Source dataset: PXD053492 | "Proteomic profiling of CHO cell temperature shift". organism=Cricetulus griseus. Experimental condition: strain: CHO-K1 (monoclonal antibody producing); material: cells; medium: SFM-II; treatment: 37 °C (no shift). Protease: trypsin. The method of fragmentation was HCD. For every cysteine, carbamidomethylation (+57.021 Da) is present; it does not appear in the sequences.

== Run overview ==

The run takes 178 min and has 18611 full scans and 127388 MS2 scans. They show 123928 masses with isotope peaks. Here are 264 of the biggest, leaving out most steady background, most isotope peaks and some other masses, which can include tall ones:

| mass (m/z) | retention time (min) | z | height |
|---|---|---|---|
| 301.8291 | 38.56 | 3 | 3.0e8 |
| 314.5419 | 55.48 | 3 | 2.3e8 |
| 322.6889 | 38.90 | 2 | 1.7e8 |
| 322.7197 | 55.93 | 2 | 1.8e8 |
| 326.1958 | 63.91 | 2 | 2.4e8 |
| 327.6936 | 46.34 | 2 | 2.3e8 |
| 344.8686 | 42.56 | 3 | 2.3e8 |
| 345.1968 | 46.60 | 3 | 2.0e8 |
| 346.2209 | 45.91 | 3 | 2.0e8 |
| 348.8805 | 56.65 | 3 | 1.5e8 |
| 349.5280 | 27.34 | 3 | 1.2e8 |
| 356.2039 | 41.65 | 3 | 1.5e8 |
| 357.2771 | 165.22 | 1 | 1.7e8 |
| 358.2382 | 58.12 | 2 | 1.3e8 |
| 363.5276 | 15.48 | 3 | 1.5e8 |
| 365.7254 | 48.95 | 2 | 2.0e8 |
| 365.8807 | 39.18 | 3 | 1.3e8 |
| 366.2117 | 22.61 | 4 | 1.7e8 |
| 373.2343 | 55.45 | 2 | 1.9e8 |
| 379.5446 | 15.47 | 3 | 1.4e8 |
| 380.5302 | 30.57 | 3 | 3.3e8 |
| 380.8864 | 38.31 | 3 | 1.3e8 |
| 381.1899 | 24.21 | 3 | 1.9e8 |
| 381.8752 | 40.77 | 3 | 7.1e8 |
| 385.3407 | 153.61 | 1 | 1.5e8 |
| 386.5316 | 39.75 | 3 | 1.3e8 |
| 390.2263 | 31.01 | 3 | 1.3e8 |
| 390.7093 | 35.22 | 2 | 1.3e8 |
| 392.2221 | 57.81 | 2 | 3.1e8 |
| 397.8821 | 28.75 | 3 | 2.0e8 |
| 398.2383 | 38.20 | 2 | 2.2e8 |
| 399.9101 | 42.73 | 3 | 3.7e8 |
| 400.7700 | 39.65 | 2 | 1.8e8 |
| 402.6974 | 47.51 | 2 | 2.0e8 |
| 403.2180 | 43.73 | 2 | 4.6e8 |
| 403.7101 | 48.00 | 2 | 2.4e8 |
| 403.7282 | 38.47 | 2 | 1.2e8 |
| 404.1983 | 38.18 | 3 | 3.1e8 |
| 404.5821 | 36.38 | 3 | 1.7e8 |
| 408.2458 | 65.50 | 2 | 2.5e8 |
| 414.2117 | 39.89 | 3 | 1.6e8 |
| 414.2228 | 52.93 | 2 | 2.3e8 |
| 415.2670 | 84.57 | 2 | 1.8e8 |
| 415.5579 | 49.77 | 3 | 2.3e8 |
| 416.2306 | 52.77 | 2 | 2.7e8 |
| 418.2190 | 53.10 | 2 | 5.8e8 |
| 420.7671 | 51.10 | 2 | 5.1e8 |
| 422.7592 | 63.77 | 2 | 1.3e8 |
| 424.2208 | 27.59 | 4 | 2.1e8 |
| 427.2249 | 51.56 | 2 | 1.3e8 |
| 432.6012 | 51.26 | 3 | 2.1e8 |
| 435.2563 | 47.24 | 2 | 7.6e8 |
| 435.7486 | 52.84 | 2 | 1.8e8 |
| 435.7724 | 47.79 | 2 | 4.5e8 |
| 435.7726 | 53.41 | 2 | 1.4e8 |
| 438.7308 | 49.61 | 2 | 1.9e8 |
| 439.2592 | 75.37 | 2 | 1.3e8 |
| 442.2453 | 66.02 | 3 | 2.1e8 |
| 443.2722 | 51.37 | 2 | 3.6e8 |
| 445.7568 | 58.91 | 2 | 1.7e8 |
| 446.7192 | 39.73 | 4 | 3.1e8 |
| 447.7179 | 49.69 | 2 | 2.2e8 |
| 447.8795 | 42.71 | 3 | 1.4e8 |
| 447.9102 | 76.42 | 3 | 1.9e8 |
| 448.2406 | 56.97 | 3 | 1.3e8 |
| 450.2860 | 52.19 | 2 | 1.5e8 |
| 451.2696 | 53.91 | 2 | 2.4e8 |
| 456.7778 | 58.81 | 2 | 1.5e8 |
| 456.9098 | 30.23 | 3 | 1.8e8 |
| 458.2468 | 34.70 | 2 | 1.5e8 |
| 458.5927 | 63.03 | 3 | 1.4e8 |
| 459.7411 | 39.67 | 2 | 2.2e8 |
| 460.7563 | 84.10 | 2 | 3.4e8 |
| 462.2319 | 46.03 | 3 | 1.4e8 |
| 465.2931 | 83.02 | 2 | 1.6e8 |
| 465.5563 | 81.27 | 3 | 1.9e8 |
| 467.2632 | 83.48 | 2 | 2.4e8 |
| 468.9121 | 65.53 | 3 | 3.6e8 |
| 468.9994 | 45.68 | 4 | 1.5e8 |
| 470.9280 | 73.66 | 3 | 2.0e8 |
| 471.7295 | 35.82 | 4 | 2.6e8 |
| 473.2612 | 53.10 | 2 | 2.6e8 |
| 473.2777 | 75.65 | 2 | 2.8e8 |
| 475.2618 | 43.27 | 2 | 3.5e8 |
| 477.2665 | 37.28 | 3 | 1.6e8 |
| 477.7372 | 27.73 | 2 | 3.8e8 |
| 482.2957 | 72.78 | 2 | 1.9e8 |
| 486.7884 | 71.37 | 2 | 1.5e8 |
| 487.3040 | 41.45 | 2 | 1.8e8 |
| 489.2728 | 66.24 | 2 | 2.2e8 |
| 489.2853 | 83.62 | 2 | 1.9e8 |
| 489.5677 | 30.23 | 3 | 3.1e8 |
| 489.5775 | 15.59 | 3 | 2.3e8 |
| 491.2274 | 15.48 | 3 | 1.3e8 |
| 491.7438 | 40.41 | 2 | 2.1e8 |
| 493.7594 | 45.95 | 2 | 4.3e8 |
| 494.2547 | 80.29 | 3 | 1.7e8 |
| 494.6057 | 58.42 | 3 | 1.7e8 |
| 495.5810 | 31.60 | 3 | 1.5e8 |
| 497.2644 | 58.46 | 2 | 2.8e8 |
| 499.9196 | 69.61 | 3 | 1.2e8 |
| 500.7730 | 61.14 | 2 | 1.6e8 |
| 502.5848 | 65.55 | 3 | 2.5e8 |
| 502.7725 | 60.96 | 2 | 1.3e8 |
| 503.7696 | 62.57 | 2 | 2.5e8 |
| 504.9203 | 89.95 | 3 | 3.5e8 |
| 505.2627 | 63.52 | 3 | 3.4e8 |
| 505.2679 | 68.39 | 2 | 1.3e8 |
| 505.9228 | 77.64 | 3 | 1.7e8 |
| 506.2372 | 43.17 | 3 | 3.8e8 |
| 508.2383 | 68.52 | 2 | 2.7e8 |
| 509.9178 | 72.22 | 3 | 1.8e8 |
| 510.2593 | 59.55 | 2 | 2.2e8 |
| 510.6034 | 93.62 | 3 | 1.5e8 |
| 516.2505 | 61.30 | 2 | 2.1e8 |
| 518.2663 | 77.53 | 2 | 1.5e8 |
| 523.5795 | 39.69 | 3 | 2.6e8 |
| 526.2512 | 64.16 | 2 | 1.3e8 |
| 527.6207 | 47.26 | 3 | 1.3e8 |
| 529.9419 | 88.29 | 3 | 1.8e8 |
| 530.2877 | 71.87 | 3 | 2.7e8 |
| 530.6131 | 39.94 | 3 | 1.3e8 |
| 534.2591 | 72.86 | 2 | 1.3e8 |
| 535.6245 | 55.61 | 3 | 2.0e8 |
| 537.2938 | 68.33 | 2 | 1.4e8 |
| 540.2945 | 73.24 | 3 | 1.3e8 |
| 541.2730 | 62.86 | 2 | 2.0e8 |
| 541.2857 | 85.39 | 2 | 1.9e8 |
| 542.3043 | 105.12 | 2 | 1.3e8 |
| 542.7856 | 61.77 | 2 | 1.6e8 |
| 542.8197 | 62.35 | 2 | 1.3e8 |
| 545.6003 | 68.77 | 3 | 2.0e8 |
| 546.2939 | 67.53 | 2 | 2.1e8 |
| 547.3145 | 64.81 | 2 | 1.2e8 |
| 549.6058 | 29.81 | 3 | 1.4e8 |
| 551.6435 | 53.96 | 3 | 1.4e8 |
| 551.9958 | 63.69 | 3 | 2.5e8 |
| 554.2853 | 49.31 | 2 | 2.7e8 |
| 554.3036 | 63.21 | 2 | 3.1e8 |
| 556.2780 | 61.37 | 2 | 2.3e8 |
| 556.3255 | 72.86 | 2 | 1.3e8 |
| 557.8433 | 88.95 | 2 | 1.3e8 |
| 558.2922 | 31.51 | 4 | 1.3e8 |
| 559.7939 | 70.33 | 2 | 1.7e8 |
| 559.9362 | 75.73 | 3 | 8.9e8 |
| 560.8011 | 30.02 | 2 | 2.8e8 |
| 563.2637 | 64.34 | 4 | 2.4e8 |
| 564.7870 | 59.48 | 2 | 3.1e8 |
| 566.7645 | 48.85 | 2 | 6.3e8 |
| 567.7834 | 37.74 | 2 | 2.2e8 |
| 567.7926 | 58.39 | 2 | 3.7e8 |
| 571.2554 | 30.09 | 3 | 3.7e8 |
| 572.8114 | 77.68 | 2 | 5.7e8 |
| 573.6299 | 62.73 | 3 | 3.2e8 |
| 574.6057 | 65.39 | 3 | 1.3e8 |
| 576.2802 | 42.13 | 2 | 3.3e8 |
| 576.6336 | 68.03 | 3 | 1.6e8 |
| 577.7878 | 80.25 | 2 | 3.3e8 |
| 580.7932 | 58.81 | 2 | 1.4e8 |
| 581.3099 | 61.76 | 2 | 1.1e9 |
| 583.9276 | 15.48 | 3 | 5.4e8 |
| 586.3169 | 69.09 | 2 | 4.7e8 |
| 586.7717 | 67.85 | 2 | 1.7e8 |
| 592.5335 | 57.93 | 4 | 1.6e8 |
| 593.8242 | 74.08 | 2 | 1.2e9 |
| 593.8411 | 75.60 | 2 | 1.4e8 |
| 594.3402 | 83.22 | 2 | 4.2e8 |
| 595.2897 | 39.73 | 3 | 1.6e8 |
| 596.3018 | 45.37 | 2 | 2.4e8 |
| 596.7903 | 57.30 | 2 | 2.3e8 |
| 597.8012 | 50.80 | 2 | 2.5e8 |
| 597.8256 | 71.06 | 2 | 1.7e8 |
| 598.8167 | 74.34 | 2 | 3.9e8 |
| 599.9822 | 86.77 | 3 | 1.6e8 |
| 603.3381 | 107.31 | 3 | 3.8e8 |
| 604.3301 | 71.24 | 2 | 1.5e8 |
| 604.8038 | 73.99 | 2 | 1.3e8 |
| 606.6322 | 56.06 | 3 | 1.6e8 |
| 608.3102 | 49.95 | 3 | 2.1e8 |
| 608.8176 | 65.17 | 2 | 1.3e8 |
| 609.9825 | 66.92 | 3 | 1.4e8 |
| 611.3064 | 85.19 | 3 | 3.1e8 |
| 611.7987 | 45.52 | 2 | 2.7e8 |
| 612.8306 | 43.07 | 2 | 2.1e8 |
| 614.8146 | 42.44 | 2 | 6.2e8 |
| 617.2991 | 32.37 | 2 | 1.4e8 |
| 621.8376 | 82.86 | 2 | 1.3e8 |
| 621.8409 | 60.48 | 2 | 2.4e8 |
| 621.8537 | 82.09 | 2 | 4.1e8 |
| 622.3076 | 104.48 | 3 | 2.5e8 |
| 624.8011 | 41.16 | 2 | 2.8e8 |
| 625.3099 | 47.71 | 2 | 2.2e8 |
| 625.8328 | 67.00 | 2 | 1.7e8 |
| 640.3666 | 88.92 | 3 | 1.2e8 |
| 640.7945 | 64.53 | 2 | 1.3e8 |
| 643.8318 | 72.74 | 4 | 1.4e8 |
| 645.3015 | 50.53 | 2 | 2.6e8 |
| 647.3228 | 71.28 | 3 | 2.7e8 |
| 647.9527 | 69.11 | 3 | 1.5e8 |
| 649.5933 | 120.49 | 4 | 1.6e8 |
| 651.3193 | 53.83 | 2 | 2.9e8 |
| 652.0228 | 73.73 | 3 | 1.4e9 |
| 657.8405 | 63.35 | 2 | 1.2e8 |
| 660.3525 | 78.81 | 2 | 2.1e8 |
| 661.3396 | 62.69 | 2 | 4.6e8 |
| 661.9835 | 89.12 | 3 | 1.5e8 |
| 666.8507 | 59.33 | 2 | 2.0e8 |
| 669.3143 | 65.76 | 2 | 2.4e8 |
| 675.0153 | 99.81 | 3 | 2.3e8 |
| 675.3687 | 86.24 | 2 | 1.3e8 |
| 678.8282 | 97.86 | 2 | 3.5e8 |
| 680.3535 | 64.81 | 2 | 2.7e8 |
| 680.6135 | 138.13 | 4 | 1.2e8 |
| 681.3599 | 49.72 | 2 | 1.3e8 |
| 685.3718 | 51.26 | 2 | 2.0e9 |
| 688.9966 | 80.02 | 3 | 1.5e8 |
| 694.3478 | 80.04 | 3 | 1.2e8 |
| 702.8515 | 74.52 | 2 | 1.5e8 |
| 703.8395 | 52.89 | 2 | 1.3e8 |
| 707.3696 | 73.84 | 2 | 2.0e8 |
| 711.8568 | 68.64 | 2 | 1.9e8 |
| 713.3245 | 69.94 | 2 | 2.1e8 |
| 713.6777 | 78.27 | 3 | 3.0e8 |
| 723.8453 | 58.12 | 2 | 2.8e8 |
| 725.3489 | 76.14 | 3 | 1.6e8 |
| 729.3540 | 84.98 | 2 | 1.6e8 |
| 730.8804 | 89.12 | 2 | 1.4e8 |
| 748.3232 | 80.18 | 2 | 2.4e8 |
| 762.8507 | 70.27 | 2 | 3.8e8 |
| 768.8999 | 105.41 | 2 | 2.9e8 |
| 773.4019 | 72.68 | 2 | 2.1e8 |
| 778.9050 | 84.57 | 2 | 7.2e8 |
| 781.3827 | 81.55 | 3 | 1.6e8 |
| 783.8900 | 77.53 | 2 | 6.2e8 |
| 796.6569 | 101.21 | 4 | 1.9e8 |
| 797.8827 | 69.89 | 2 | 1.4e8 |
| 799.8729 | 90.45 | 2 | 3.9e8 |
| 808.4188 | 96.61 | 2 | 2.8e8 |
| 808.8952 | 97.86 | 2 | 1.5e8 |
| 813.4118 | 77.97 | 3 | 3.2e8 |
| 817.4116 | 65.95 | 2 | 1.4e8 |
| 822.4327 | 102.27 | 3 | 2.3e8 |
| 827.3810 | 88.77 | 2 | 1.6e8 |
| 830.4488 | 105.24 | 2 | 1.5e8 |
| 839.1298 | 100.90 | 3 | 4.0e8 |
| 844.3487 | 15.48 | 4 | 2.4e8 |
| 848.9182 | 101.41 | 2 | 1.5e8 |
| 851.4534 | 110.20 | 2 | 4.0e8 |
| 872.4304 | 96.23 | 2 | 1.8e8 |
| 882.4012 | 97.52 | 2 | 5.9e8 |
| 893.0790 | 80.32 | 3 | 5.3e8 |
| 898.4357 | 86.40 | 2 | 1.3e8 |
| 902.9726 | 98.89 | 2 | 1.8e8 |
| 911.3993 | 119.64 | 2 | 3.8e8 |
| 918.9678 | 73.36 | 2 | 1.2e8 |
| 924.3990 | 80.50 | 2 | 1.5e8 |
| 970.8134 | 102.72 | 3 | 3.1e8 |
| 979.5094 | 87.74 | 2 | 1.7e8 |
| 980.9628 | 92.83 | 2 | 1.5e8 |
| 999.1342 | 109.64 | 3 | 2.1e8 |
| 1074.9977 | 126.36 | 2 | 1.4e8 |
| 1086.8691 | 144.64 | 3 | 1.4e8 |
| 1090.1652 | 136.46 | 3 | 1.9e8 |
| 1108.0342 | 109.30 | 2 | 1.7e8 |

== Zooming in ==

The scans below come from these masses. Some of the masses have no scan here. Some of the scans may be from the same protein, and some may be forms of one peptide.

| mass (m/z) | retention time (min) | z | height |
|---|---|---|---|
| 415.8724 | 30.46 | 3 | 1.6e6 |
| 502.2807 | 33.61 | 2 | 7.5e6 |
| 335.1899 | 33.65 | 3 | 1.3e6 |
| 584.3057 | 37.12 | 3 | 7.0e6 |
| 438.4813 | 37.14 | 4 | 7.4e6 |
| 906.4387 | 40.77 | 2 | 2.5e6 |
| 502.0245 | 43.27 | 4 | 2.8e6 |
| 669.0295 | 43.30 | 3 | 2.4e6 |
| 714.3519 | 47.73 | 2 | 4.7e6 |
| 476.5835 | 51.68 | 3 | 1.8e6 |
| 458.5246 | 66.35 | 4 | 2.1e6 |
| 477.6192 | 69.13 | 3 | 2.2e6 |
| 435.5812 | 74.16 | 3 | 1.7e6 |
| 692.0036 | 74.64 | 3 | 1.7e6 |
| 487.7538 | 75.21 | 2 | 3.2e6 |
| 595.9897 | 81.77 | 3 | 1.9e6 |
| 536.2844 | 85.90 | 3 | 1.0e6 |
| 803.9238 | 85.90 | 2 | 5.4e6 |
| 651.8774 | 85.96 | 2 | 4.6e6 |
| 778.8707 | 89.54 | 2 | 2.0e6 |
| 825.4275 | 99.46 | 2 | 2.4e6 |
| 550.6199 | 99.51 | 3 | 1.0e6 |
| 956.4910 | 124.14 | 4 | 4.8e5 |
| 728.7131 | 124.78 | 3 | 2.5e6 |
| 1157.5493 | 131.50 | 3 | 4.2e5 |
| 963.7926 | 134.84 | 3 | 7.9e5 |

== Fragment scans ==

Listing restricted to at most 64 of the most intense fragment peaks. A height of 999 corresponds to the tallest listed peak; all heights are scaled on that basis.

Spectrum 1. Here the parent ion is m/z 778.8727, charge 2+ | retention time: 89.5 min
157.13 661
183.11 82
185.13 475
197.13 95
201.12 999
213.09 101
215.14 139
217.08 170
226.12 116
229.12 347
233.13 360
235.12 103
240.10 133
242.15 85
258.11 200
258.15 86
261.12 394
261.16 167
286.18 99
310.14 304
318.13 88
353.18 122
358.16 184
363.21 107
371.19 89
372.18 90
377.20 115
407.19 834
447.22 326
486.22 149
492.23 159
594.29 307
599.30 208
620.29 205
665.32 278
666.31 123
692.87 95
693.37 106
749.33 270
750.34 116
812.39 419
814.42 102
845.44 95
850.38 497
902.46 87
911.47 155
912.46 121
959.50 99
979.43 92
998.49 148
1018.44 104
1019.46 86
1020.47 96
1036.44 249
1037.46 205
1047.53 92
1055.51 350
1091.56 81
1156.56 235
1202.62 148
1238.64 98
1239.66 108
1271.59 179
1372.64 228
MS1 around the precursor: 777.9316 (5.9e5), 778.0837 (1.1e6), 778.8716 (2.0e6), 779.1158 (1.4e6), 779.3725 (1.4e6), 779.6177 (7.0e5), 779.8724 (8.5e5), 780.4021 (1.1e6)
Possible peptides:
* ALTDTGSVFAFGENK (prob. 90%)
From: Protein RCC2 (Rcc2, A0A3L7I8Y1)
Fragment assignments:
157.13: a2
185.13: b2
812.39: y7
1055.51: y10
447.22: y4
594.29: y5
665.32: y6
1156.56: y11
1372.64: y13
1271.59: y12
261.16: y2
911.47: y8
998.49: y9
286.18: b3
372.18: y3-H2O
318.13: int(TDT)

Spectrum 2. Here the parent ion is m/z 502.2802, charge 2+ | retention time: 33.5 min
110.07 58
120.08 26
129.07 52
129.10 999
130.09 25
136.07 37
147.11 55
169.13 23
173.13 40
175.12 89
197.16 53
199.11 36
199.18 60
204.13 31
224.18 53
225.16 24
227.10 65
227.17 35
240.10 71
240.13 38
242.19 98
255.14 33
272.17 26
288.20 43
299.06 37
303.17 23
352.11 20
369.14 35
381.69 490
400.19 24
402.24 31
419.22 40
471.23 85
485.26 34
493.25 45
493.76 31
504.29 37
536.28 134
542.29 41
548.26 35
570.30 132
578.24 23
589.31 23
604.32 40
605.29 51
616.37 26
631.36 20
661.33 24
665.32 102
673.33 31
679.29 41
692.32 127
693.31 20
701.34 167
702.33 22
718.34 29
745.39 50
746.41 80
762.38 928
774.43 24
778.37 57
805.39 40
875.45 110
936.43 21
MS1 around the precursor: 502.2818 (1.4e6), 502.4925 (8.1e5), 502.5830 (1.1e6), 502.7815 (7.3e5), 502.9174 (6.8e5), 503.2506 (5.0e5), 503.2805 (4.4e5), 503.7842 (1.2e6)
Possible peptides:
* KLPEYTPR (prob. 99%)
From: Protein RCC2 (Rcc2, A0A3L7I8Y1)
Fragment assignments:
762.38: y6
381.69: y6(2+)
536.28: y4
875.45: y7
665.32: y5
242.19: b2
175.12: y1
224.18: b2-H2O
136.07: imm(Y)
255.14: y2-NH3
272.17: y2
225.16: b2-NH3
Likely also present: RDQAVMISGESGAGK, charge 3, m/z 502.58; its peaks: y1 147.11, y2 204.13, b3 400.19, b4 471.23, y6 548.26, b5 570.30, y7 605.29, y8 692.32, b6 701.34

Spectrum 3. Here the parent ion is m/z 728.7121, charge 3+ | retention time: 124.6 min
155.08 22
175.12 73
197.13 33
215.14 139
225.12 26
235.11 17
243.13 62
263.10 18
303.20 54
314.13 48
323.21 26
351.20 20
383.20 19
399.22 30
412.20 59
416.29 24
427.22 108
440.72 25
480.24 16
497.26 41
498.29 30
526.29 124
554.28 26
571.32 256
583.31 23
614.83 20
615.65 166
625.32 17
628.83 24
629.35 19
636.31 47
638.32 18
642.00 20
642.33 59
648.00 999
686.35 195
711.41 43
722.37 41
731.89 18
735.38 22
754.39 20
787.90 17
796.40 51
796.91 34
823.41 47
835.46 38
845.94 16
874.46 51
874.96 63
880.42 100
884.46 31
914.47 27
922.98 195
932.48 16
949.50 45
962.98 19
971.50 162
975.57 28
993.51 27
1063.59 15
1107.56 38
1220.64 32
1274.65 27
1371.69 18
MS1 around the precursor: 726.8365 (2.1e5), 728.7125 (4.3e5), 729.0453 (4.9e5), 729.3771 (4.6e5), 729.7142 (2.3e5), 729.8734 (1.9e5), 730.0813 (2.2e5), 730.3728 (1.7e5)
Possible peptides:
* ELPPGVEELLNLGHDPLADR (prob. 99%)
From: Major vault protein (H671_3g9035, A0A061IB55)
Fragment assignments:
648.00: y18(3+)
571.32: y5
922.98: y17(2+)
686.35: y6
615.65: y17(3+)
971.50: y18(2+)
215.14: a2
880.42: y8
175.12: y1
874.96: y16(2+) iso1
243.13: b2
412.20: y7(2+)
796.40: y14(2+)
874.46: y16(2+)
823.41: y7
722.37: b7
497.26: y9(2+)
1107.56: y10
1220.64: y11
914.47: y17-NH3(2+)
993.51: y9
225.12: b2-H2O
554.28: y10(2+)
440.72: y8(2+)
155.08: int(PG)
351.20: int(PPGV)
962.98: y18-NH3(2+)
731.89: y13(2+)
787.90: y14-NH3(2+)
845.94: y15(2+)
480.24: int(PPGVE)

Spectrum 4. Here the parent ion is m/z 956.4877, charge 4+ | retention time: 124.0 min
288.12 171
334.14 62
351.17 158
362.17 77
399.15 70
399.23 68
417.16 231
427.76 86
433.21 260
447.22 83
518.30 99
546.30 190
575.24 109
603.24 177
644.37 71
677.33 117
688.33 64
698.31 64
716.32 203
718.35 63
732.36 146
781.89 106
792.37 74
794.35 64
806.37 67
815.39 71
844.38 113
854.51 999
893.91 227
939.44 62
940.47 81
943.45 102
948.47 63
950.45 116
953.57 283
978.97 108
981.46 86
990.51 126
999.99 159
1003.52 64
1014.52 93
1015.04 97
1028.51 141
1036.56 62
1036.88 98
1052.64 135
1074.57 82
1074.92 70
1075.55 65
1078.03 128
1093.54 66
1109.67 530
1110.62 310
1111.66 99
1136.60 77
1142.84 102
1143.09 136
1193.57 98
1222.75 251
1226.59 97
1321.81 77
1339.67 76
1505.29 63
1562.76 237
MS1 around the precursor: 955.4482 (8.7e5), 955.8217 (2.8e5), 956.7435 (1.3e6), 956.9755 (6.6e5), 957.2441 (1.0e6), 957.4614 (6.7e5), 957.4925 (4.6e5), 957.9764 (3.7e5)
Possible peptides:
* TGEEWLVTVQDTEAHVPDVHEEVLGVVPITTLGPR (prob. 90%)
From: Major vault protein (H671_3g9035, A0A061IB55)
Fragment assignments:
854.51: y8
1109.67: y11
953.57: y9
1222.75: y12
417.16: b4
716.32: b6
603.24: b5
288.12: b3
1052.64: y10
575.24: a5
427.76: y8(2+)
1321.81: y13
644.37: y6
815.39: b7
399.15: b4-H2O
399.23: int(EVLG)
688.33: a6
698.31: b6-H2O
1003.52: y28(3+)

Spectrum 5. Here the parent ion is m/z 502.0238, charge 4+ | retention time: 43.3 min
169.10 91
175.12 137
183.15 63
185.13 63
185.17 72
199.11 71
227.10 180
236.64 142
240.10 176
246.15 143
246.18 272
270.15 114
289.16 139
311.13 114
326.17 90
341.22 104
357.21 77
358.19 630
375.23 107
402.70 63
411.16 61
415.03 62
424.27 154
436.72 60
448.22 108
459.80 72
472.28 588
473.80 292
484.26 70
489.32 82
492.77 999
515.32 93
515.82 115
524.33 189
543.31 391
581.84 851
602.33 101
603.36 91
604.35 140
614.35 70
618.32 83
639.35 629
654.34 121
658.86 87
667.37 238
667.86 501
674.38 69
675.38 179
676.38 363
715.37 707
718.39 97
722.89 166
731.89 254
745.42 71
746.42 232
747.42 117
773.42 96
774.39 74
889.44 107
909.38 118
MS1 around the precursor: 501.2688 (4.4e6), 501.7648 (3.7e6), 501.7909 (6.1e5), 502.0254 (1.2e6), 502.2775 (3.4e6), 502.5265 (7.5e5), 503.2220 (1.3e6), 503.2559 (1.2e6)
Possible peptides:
* RPLRPQVVTDDGQAPEVK (prob. 99%)
From: Adipocyte plasma membrane-associated protein (Apmap, G3H6Z8)
Fragment assignments:
581.84: b10(2+)
639.35: b11(2+)
472.28: y4
667.86: b12(2+)
543.31: y5
473.80: b8(2+)
246.18: y2
731.89: b13(2+)
524.33: b9(2+)
227.10: int(PE)
722.89: b13-H2O(2+)
424.27: b7(2+)
236.64: y4(2+)
175.12: b4(3+)
654.34: y6-NH3
515.82: b9-H2O(2+) iso1
515.32: b9-H2O(2+)
169.10: int(AP)
326.17: int(PEV)
658.86: b12-H2O(2+)
357.21: y3-H2O
199.11: int(PE-CO)

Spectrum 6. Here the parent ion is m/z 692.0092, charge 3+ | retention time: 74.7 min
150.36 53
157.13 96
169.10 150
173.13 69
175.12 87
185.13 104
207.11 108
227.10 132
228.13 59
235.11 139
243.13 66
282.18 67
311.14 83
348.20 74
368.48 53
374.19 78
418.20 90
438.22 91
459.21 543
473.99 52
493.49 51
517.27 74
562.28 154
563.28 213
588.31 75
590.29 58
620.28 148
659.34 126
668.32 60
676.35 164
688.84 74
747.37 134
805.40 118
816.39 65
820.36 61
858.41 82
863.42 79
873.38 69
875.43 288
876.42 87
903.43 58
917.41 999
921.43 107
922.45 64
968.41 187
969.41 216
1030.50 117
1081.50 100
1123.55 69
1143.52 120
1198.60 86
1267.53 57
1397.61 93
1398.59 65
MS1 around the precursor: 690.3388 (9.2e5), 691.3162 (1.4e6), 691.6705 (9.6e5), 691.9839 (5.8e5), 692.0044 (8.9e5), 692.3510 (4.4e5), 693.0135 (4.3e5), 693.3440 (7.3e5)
Possible peptides: no reliable match
Part of the spectrum fits: AYLQEAAQPALPEACSTPR, charge 3, m/z 691.67; its peaks: y1 175.12, b2 235.11, y5 620.28, b7 747.37, b8 875.43, y8 917.41, y9 1030.50, y11 1198.60

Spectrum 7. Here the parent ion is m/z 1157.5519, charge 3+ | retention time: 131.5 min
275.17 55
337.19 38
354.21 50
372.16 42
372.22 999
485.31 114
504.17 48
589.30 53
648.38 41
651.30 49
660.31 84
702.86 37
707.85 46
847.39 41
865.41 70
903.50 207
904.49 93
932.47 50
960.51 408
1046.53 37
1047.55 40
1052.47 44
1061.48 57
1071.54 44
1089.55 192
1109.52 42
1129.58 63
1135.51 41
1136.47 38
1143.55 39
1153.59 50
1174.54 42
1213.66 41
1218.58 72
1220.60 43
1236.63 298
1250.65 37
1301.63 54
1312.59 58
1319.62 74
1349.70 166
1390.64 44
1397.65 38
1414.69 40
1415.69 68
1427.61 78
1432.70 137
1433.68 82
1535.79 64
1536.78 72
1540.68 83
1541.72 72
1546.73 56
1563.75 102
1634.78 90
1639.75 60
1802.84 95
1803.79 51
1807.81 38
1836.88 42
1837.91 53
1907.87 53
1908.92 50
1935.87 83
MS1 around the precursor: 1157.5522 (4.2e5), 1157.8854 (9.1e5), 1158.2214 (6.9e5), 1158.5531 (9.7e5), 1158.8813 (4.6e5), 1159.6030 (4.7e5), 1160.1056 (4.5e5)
Possible peptides:
* ALLDFKDENGDTIMAGDEWLFEGPGTYIPQK (prob. 99%)
From: Major vault protein (H671_3g9035, A0A061IB55)
Fragment assignments:
372.22: y3
960.51: y9
1236.63: y11
903.50: y8
1089.55: y10
1349.70: y12
1432.70: b13
485.31: y4
1563.75: b14
1634.78: b15
660.31: b12(2+)
1935.87: b18
1319.62: b12
1541.72: b28-NH3(2+)
1218.58: b11
1536.78: y13 iso1
1415.69: b13-NH3
1535.79: y13
1061.48: b19(2+)
1546.73: b14-NH3
275.17: y2
1907.87: a18
354.21: y3-H2O
932.47: b8
651.30: b12-H2O(2+)
707.85: b13-H2O(2+)
1052.47: b19-H2O(2+)
1071.54: y10-H2O
1109.52: b20-NH3(2+)
1836.88: y16
648.38: y5
1414.69: b13-H2O
1046.53: b9

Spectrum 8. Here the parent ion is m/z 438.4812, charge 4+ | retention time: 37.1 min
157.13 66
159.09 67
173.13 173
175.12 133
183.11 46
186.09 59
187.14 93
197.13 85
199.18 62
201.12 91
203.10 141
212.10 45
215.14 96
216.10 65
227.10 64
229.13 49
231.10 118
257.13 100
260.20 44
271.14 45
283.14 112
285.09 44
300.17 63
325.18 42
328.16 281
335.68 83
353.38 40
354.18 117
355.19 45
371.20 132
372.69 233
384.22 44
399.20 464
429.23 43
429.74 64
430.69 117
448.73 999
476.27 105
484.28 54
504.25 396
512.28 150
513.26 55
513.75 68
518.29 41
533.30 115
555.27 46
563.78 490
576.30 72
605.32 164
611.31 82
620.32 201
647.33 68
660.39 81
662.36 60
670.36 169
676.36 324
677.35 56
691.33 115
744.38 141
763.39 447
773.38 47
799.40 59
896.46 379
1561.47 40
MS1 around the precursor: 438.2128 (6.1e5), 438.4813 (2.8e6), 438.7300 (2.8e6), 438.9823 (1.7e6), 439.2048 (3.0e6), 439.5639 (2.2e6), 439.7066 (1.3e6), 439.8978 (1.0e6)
Possible peptides:
* AGGAAAIITEPEHTKER (prob. 99%)
From: Protein RCC2 (Rcc2, A0A3L7I8Y1)
Fragment assignments:
448.73: y7(2+)
563.78: y9(2+)
399.20: b6
504.25: y8-H2O(2+)
896.46: y7
328.16: b5
620.32: y10(2+)
670.36: y5
512.28: b7
203.10: int(TE-CO)
175.12: y1
371.20: a6
231.10: int(TE)
533.30: y4
257.13: b4
215.14: int(IT)
187.14: int(IT-CO)
197.13: int(IT-H2O)
335.68: y5(2+)
611.31: y10-H2O(2+)
227.10: int(EP)
300.17: a5
186.09: b3
799.40: y6
513.26: y8(2+)
484.28: a7
229.13: a4
555.27: y9-NH3(2+)
271.14: int(GAAA)

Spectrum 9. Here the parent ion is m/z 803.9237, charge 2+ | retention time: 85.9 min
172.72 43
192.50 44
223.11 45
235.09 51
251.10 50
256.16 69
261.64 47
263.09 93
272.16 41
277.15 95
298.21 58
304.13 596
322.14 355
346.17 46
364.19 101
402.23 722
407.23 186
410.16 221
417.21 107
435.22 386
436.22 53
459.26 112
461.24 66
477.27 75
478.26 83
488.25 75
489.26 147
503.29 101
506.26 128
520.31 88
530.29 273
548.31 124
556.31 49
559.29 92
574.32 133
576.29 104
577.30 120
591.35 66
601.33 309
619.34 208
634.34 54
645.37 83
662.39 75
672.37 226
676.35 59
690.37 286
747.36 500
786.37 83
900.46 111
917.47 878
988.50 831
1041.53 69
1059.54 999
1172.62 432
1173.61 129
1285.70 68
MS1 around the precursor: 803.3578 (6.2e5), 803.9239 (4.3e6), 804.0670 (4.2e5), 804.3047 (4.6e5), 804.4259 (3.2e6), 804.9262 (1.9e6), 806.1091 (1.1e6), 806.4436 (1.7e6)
Possible peptides:
* ASYLLAALGGNSSPSAK (prob. 99%)
From: Large ribosomal subunit protein P2 (Rplp2, G3I3H2)
Fragment assignments:
1059.54: y12
917.47: y10
988.50: y11
402.23: y4
304.13: b3-H2O
747.36: y8
1172.62: y13
435.22: b4
322.14: b3
601.33: b6-H2O
530.29: b5-H2O
672.37: b7-H2O
619.34: b6
407.23: a4
489.26: y5
548.31: b5
417.21: b4-H2O
576.29: y6
364.19: int(SYL)
277.15: int(YL)
520.31: a5
786.37: y9-H2O
477.27: int(SYLL)
256.16: int(LAA)
1041.53: y12-H2O
1285.70: y14
591.35: a6
298.21: int(LLA)
251.10: int(SY)
346.17: int(SYL-H2O)
223.11: int(SY-CO)

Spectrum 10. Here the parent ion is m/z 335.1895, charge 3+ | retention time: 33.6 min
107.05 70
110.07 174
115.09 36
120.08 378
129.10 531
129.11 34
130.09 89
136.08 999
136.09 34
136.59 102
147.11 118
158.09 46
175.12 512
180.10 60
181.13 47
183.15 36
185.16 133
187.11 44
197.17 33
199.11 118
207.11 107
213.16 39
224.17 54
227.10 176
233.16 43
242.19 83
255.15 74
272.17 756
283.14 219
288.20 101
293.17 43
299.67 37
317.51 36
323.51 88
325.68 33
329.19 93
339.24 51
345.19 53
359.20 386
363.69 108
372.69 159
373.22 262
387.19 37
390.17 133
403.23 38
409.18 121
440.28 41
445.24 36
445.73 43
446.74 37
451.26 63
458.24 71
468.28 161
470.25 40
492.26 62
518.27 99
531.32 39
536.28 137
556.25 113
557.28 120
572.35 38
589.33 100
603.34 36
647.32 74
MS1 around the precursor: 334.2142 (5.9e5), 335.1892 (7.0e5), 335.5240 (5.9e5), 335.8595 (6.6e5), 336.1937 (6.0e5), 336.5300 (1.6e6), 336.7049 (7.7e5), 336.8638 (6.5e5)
Same neutral mass as scan 2, in a different charge state and at about the same time. The peaks in common include scan 2's b2, y1, y2 and y4.
Possible peptides:
* KLPEYTPR (prob. 99%)
From: Protein RCC2 (Rcc2, A0A3L7I8Y1)
Fragment assignments:
136.08: imm(Y)
272.17: y2
175.12: y1
373.22: y3
227.10: int(PE)
468.28: b4
372.69: y6-H2O(2+)
536.28: y4
390.17: int(PEY)
199.11: int(TP)
136.59: y2(2+)
518.27: y4-H2O
242.19: b2
647.32: y5-H2O
255.15: y2-NH3
451.26: b4-NH3
224.17: b2-H2O
339.24: b3
158.09: y1-NH3
187.11: y3(2+)
440.28: a4
129.11: imm(R)

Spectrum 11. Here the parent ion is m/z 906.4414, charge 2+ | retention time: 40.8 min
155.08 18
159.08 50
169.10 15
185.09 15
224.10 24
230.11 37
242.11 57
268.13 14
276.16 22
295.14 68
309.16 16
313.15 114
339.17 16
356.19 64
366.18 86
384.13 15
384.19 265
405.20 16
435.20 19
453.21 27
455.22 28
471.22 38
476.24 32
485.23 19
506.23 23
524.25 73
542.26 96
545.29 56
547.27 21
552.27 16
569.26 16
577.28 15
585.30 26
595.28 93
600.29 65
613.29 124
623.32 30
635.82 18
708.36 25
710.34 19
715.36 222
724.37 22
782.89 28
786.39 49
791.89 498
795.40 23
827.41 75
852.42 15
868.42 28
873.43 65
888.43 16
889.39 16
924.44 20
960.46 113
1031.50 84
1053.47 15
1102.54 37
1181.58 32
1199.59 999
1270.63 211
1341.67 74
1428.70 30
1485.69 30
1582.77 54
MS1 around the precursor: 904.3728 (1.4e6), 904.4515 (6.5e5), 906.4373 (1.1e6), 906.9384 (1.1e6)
Possible peptides:
* SAAPGSAAPAASSAPAAAEEK (prob. 99%)
From: Large ribosomal subunit protein P2 (Rplp2, G3I3H2)
Fragment assignments:
1199.59: y13
791.89: y18(2+)
384.19: b5
715.36: y7
1270.63: y14
613.29: b8
313.15: int(APGS)
960.46: y10
542.26: b7
595.28: b8-H2O
366.18: b5-H2O
1031.50: y11
827.41: y19(2+)
1341.67: y15
524.25: b7-H2O
873.43: y9
600.29: y13(2+)
356.19: a5
242.11: int(PGS)
1582.77: y18
159.08: b2
471.22: b6
1102.54: y12
230.11: b3
476.24: y4
1181.58: y13-H2O
1428.70: y16
782.89: y18-H2O(2+)
453.21: b6-H2O
585.30: a8
224.10: int(PGS-H2O)
276.16: y2
547.27: y5
710.34: b9
155.08: int(PG)
635.82: y14(2+)
405.20: y3
309.16: b4-H2O
852.42: b11
169.10: int(AP)

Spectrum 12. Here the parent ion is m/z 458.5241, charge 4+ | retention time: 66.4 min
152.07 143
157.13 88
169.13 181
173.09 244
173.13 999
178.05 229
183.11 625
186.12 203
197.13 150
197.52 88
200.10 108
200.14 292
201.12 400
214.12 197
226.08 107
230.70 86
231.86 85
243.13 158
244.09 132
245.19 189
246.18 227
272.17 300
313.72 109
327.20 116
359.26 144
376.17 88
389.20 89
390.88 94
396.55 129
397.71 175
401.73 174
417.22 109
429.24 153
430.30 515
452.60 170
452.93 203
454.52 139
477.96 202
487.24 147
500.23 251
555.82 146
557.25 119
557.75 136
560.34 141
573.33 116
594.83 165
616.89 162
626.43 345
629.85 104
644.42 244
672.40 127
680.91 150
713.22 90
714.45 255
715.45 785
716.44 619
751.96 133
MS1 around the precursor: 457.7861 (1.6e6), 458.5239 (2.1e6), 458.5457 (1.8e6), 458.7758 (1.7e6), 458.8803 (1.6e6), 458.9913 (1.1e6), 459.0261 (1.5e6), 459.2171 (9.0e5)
Possible peptides:
* QVTAAQLHLKDPVAIVK (prob. 99%)
From: Large ribosomal subunit protein uL13m (Mrpl13, A0A8C2MFF2)
Fragment assignments:
716.44: y13(2+)
430.30: y4
626.43: y6
200.14: a2
246.18: y2
477.96: y13(3+)
594.83: b11-NH3(2+)
616.89: y11(2+)
680.91: y12(2+)
359.26: y3
560.34: y10(2+)
751.96: y14(2+)
672.40: y12-NH3(2+)
313.72: y6(2+)

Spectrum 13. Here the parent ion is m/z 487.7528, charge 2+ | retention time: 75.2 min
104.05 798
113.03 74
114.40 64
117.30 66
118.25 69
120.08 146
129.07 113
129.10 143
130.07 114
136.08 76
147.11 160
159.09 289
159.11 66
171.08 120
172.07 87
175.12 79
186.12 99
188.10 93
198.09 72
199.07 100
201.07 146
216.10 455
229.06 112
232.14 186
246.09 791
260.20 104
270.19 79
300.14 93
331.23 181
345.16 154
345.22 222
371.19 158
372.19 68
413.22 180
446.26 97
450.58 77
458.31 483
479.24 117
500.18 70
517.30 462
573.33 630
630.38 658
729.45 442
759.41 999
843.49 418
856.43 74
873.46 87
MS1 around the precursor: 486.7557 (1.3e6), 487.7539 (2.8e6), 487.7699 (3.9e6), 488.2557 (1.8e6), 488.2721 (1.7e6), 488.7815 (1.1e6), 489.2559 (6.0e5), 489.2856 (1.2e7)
Possible peptides:
* TNWDLIGR (prob. 99%)
From: Protein RCC2 (Rcc2, A0A3L7I8Y1)
Fragment assignments:
759.41: y6
573.33: y5
458.31: y4
216.10: b2
159.09: imm(W)
345.22: y3
232.14: y2
479.24: precursor-NH3(2+)
199.07: b2-NH3
188.10: a2
873.46: y7
175.12: y1
856.43: y7-NH3
198.09: b2-H2O
500.18: b4-NH3

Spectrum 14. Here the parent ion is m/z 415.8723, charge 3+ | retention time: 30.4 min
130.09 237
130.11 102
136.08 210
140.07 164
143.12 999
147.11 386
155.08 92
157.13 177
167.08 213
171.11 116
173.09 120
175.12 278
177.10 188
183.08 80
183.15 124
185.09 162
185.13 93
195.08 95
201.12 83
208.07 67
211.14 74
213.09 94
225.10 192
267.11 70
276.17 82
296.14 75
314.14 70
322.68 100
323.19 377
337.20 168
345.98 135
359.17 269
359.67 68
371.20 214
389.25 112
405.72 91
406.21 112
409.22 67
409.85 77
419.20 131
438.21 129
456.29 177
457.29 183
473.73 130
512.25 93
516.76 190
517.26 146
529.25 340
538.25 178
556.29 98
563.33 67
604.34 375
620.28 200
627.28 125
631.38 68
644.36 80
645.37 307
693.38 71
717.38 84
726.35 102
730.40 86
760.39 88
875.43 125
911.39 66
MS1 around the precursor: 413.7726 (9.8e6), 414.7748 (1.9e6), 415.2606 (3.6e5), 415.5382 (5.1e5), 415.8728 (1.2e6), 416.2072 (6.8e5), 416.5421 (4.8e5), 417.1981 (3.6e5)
Possible peptides:
* GIEADDDRLNK (prob. 99%)
From: Large ribosomal subunit protein P2 (Rplp2, G3I3H2)
Fragment assignments:
143.12: a2
147.11: y1
323.19: y5(2+)
529.25: y9-H2O(2+)
645.37: y5
130.09: y1-NH3
538.25: y9(2+)
473.73: y8(2+)
438.21: y7(2+)
875.43: y7
171.11: b2
760.39: y6

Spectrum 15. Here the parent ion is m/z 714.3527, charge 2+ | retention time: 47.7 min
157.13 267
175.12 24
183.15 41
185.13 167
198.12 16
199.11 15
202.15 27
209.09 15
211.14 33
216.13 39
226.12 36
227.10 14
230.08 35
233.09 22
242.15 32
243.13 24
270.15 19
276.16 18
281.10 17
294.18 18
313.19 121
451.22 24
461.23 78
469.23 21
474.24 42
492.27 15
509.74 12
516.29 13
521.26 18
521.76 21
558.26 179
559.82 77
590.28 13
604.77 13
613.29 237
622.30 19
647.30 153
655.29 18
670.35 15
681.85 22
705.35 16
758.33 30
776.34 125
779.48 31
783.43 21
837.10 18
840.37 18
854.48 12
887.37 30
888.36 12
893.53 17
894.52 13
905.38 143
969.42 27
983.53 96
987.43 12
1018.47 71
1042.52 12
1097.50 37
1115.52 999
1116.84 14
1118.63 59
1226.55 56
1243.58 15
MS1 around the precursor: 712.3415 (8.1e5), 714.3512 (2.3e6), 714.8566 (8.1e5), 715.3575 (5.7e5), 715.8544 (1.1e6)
Possible peptides:
* ALQPLEEGEGQEK (prob. 99%)
From: Major vault protein (H671_3g9035, A0A061IB55)
Fragment assignments:
1115.52: y10
157.13: a2
613.29: y11-H2O(2+)
558.26: y10(2+)
185.13: b2
647.30: y6
905.38: y8
776.34: y7
313.19: b3
461.23: y4
1018.47: y9
1226.55: y11-NH3
183.15: int(PL-CO)
226.12: int(QP)
211.14: int(PL)
242.15: int(LQ)
758.33: y7-H2O
887.37: y8-H2O
243.13: int(LE)
469.23: int(PLEE)
655.29: int(PLEEGE)
276.16: y2
705.35: precursor-H2O(2+)
198.12: int(QP-CO)
1243.58: y11
590.28: y5
509.74: y9(2+)
888.36: y8-NH3

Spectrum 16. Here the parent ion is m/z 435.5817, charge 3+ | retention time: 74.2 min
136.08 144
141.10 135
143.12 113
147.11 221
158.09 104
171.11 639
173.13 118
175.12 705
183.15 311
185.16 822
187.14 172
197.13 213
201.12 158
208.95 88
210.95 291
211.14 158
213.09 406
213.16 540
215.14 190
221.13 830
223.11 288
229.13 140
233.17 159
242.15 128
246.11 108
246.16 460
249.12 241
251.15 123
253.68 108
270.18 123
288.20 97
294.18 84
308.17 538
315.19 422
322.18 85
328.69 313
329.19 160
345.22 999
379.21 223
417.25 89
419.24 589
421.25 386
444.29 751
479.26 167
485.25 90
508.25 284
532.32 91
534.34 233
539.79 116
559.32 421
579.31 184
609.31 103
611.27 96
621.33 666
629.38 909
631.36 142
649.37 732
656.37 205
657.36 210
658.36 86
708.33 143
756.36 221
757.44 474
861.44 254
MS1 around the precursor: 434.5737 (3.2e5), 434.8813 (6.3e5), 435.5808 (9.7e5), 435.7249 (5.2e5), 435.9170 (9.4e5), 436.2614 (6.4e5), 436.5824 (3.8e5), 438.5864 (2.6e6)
Possible peptides:
* GIHLLDPDVVAR (prob. 99%)
From: Sal-like protein 2 (H671_1g2258, A0A061IJY8)
Fragment assignments:
345.22: y3
444.29: y4
649.37: b6
175.12: y1
171.11: b2
308.17: b3
246.16: y2
559.32: y5
421.25: b4
328.69: y6(2+)
861.44: b8
534.34: b5
656.37: y6
479.26: int(HLLD)
631.36: b6-H2O
229.13: y2-NH3
270.18: int(VVA)
143.12: a2
158.09: y1-NH3

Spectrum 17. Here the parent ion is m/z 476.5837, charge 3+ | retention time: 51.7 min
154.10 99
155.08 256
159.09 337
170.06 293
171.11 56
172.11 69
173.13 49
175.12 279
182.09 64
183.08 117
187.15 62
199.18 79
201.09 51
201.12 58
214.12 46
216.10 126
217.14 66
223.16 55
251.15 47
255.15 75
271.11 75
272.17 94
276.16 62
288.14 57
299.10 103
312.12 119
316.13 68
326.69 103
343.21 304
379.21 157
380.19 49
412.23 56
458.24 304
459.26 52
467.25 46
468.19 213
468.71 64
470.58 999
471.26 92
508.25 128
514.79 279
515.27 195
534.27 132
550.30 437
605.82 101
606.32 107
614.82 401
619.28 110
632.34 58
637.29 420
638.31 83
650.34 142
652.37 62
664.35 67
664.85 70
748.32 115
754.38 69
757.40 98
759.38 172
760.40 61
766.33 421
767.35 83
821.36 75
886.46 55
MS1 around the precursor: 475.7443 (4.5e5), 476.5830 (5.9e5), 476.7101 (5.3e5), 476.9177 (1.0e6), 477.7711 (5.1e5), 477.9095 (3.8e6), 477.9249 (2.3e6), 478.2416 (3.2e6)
Possible peptides:
* QAEALRPFGDAPR (prob. 99%)
From: Glypican-1 (I79_005296, G3H4T5)
Fragment assignments:
470.58: precursor-H2O(3+)
550.30: y10(2+)
614.82: y11(2+)
343.21: y3
458.24: y4
175.12: y1
514.79: y9(2+)
759.38: y7
650.34: y12(2+)
534.27: b10-H2O(2+)
312.12: b3-NH3
183.08: b2-NH3
606.32: y11-NH3(2+)
605.82: y11-H2O(2+)
272.17: y2
255.15: y2-NH3
172.11: y3(2+)
182.09: b2-H2O
201.09: int(AE)
380.19: y7(2+)
Likely also present: WEEEGFR, charge 2, m/z 476.71; its peaks: b2 316.13, y3 379.21, y4 508.25, y5 637.29, y6 766.33

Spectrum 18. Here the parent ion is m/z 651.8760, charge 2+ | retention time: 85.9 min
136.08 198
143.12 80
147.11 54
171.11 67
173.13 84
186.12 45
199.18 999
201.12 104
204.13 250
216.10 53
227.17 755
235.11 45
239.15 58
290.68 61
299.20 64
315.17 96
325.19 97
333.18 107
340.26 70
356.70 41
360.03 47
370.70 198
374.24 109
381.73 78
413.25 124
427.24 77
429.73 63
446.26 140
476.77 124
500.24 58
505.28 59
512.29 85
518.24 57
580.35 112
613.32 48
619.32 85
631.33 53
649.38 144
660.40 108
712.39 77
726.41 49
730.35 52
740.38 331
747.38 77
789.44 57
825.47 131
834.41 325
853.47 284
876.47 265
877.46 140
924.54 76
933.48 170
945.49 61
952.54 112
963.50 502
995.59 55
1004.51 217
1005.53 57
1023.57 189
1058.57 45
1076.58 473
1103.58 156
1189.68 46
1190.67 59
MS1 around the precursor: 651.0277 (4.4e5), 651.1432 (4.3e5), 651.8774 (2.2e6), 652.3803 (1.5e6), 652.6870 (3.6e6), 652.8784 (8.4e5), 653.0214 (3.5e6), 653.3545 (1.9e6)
Possible peptides:
* LLLSSETLIEGK (prob. 99%)
From: Adipocyte plasma membrane-associated protein (Apmap, G3H6Z8)
Fragment assignments:
199.18: a2
227.17: b2
963.50: y9
1076.58: y10
876.47: y8
204.13: y2
446.26: y4
660.40: y6
333.18: y3
201.12: int(LS)
315.17: y3-H2O
173.13: int(LS-CO)
340.26: b3
429.73: y8-H2O(2+)
945.49: y9-H2O
1190.67: y11 iso1
789.44: y7
147.11: y1
726.41: b7-H2O
1189.68: y11
1058.57: y10-H2O
186.12: y2-H2O
Likely also present: VRPLNCIVAVSQNMGIGK, charge 3, m/z 652.69; its peaks: y4 374.24, y5 505.28, b5 580.35, y6 619.32, b6 740.38, y7 747.38, y8 834.41, b7 853.47, y9 933.48, b8 952.54, b9 1023.57, y11 1103.58

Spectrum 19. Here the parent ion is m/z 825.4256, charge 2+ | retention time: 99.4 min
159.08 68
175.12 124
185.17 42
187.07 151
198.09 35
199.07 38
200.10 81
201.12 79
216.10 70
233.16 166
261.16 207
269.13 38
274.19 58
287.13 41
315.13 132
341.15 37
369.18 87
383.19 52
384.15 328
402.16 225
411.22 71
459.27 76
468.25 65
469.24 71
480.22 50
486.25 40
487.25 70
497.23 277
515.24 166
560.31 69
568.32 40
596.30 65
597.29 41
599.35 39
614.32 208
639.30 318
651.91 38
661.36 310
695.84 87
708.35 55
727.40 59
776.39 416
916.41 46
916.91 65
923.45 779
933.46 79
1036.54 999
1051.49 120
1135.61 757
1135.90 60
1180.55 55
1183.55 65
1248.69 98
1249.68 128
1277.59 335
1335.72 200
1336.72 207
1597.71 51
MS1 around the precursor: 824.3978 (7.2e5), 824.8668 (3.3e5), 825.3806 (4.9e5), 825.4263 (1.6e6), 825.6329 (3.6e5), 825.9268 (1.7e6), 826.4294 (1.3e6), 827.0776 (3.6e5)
Possible peptides:
* DAQSLVLFDTTGQVR (prob. 99%)
From: Major vault protein (H671_3g9035, A0A061IB55)
Fragment assignments:
1036.54: y9
923.45: y8
1135.61: y10
776.39: y7
384.15: b4-H2O
661.36: y6
497.23: b5-H2O
402.16: b4
614.32: b6
1336.72: y12 iso1
261.16: int(LF)
1335.72: y12
233.16: int(LF-CO)
515.24: b5
187.07: b2
315.13: b3
175.12: y1
1248.69: y11
200.10: int(AQ)
201.12: int(SL)
459.27: y4
216.10: int(QS)
560.31: y5
159.08: a2
596.30: b6-H2O
727.40: b7
274.19: y2
597.29: b6-NH3
287.13: a3
198.09: int(QS-H2O)

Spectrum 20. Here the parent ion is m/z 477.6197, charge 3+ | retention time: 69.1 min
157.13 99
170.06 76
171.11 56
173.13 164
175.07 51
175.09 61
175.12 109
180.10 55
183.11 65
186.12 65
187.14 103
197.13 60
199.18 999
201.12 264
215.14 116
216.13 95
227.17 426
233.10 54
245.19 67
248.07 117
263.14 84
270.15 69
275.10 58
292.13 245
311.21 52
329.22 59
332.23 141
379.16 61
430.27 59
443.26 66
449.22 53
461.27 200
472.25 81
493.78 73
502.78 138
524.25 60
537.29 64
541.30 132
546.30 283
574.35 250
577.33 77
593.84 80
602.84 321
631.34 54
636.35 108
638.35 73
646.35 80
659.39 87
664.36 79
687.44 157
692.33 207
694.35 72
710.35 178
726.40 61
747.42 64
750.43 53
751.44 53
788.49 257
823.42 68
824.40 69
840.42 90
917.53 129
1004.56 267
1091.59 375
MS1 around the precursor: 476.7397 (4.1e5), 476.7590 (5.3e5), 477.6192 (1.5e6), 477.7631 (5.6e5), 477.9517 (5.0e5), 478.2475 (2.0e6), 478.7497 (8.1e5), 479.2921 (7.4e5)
Compared with scan 18, this peptide measures about 128.10 Da heavier. Shared peaks include that scan's b2. Shifted by that mass: that scan's y2 to 332.23 (y3 here), y3 to 461.27 (y4 here), y4 to 574.35 (y5 here), y6 to 788.49 (y7 here), y7 to 917.53 (y8 here).
Possible peptides:
* LLLSSETLIEGKK (prob. 99%)
From: Adipocyte plasma membrane-associated protein (Apmap, G3H6Z8)
Fragment assignments:
199.18: a2
227.17: b2
1091.59: y10
602.84: y11(2+)
546.30: y10(2+)
1004.56: y9
201.12: int(LS)
788.49: y7
574.35: y5
461.27: y4
173.13: int(LS-CO)
687.44: y6
332.23: y3
502.78: y9(2+)
917.53: y8
215.14: int(TL)
187.14: int(TL-CO)
659.39: y12(2+)
593.84: y11-H2O(2+)
493.78: y9-H2O(2+)
443.26: y4-H2O
186.12: int(GK)
183.11: int(LS-H2O)
537.29: y10-H2O(2+)
726.40: b7-H2O
197.13: int(TL-H2O)
175.07: int(SS)

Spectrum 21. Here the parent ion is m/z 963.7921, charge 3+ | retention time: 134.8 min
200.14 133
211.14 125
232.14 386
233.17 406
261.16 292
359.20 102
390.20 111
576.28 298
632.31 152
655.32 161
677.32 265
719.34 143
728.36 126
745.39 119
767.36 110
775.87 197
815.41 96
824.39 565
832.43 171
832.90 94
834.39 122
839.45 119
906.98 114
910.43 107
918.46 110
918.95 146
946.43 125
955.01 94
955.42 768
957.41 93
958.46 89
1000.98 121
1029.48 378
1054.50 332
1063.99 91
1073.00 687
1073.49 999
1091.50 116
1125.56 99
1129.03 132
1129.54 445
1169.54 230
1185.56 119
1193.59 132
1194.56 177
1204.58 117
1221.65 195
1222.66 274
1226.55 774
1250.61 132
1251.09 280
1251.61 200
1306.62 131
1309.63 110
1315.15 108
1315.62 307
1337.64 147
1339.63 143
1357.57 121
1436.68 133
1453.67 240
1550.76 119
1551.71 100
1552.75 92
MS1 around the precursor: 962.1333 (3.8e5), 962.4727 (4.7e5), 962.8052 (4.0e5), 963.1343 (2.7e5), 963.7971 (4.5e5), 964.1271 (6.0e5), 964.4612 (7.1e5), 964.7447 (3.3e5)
Possible peptides:
* LFENQLSGPESLVNIGDVMFTGTADGR plus a sodium ion in place of a proton (+21.982 Da), site not determined (prob. 90%)
From: Adipocyte plasma membrane-associated protein (Apmap, G3H6Z8)
Fragment assignments:
1073.49: y21(2+) iso1
1226.55: y12
955.42: y9
1073.00: y21(2+)
824.39: y8
1129.54: y22(2+)
233.17: a2
232.14: y2
1029.48: y20(2+)
1054.50: y10
576.28: y6
261.16: b2
677.32: y7
1453.67: y14
1169.54: y11
832.43: b7
632.31: b5
1337.64: b12
1339.63: y13
1436.68: b13
1193.59: y23(2+)
1250.61: y24(2+)
1306.62: y25-NH3(2+)
728.36: b6-NH3
1000.98: y19(2+)
745.39: b6
1550.76: b14
390.20: b3
815.41: b7-NH3
1552.75: y15
1063.99: y21-H2O(2+)

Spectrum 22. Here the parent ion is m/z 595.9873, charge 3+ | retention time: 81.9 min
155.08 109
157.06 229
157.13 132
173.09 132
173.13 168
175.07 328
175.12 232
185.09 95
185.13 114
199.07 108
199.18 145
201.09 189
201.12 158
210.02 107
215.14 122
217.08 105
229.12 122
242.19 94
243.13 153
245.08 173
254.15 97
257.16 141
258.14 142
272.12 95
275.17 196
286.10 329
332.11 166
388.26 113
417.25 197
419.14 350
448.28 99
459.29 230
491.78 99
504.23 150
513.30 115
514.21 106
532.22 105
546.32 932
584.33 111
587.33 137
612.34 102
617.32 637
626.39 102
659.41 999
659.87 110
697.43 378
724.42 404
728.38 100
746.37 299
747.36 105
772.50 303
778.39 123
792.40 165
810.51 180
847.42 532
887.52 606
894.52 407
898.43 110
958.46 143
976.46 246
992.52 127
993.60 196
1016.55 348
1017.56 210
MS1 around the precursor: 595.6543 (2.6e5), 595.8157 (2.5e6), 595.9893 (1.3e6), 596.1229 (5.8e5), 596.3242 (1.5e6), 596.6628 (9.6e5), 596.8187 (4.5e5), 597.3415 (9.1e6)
Possible peptides:
* LKAEALAIETEAELER (prob. 99%)
From: Major vault protein (H671_3g9035, A0A061IB55)
Fragment assignments:
617.32: y5
847.42: y7
697.43: b7
746.37: y6
976.46: y8
175.12: y1
417.25: y3
810.51: b8
958.46: y8-H2O
513.30: b5
626.39: b6
728.38: y13-H2O(2+)
272.12: int(AEA)
242.19: b2
Likely also present: SSEDLLSALQK, charge 2, m/z 595.82; its peaks: b2 175.07, y2 275.17, y3 388.26, b4 419.14, y4 459.29, b5 532.22, y5 546.32, y6 659.41, y8 887.52

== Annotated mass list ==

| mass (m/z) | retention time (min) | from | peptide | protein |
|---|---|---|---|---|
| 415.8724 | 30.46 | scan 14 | GIEADDDRLNK | Rplp2 |
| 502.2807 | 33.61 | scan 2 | KLPEYTPR | Rcc2 |
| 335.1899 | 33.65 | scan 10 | KLPEYTPR | Rcc2 |
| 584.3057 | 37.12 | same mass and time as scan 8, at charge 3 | AGGAAAIITEPEHTKER | Rcc2 |
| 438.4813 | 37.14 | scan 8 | AGGAAAIITEPEHTKER | Rcc2 |
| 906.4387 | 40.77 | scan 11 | SAAPGSAAPAASSAPAAAEEK | Rplp2 |
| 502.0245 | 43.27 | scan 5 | RPLRPQVVTDDGQAPEVK | Apmap |
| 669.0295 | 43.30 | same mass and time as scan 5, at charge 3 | RPLRPQVVTDDGQAPEVK | Apmap |
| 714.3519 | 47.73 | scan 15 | ALQPLEEGEGQEK | Major vault protein (A0A061IB55) |
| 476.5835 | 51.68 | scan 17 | QAEALRPFGDAPR | Glypican-1 (G3H4T5) |
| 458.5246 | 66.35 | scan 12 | QVTAAQLHLKDPVAIVK | Mrpl13 |
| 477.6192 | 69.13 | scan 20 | LLLSSETLIEGKK | Apmap |
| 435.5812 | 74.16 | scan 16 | GIHLLDPDVVAR | Sal-like protein 2 (A0A061IJY8) |
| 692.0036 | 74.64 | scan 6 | unassigned | - |
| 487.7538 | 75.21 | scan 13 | TNWDLIGR | Rcc2 |
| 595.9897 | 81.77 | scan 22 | LKAEALAIETEAELER | Major vault protein (A0A061IB55) |
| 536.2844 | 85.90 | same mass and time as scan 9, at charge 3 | ASYLLAALGGNSSPSAK | Rplp2 |
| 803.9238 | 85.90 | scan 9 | ASYLLAALGGNSSPSAK | Rplp2 |
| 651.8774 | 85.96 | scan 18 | LLLSSETLIEGK | Apmap |
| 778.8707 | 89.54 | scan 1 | ALTDTGSVFAFGENK | Rcc2 |
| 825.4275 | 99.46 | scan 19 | DAQSLVLFDTTGQVR | Major vault protein (A0A061IB55) |
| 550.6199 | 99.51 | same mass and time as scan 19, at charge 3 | DAQSLVLFDTTGQVR | Major vault protein (A0A061IB55) |
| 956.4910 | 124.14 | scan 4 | TGEEWLVTVQDTEAHVPDVHEEVLGVVPITTLGPR | Major vault protein (A0A061IB55) |
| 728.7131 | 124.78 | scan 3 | ELPPGVEELLNLGHDPLADR | Major vault protein (A0A061IB55) |
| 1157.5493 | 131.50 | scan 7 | ALLDFKDENGDTIMAGDEWLFEGPGTYIPQK | Major vault protein (A0A061IB55) |
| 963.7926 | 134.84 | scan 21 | LFENQLSGPESLVNIGDVMFTGTADGR + a sodium ion in place of a proton (+21.982 Da) (site open) | Apmap |

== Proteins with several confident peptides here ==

- Scans 1, 2, 8, 10 and 13: 4 peptides of Protein RCC2 (Rcc2, A0A3L7I8Y1). These scans cover residues 76-92, 110-117, 214-228 and 511-518 of its 520 residues.
- Scans 3, 4, 7, 15, 19 and 22: 6 peptides of Major vault protein (H671_3g9035, A0A061IB55). These scans cover residues 84-98, 141-171, 261-295, 352-364, 434-453 and 762-777 of its 877 residues.
- Scans 5, 18, 20 and 21: 4 peptides of Adipocyte plasma membrane-associated protein (Apmap, G3H6Z8). These scans cover residues 11-28, 93-119 and 183-195 of its 415 residues.
- Scans 9, 11 and 14: 3 peptides of Large ribosomal subunit protein P2 (Rplp2, G3I3H2). These scans cover residues 5-21, 31-41 and 74-94 of its 115 residues.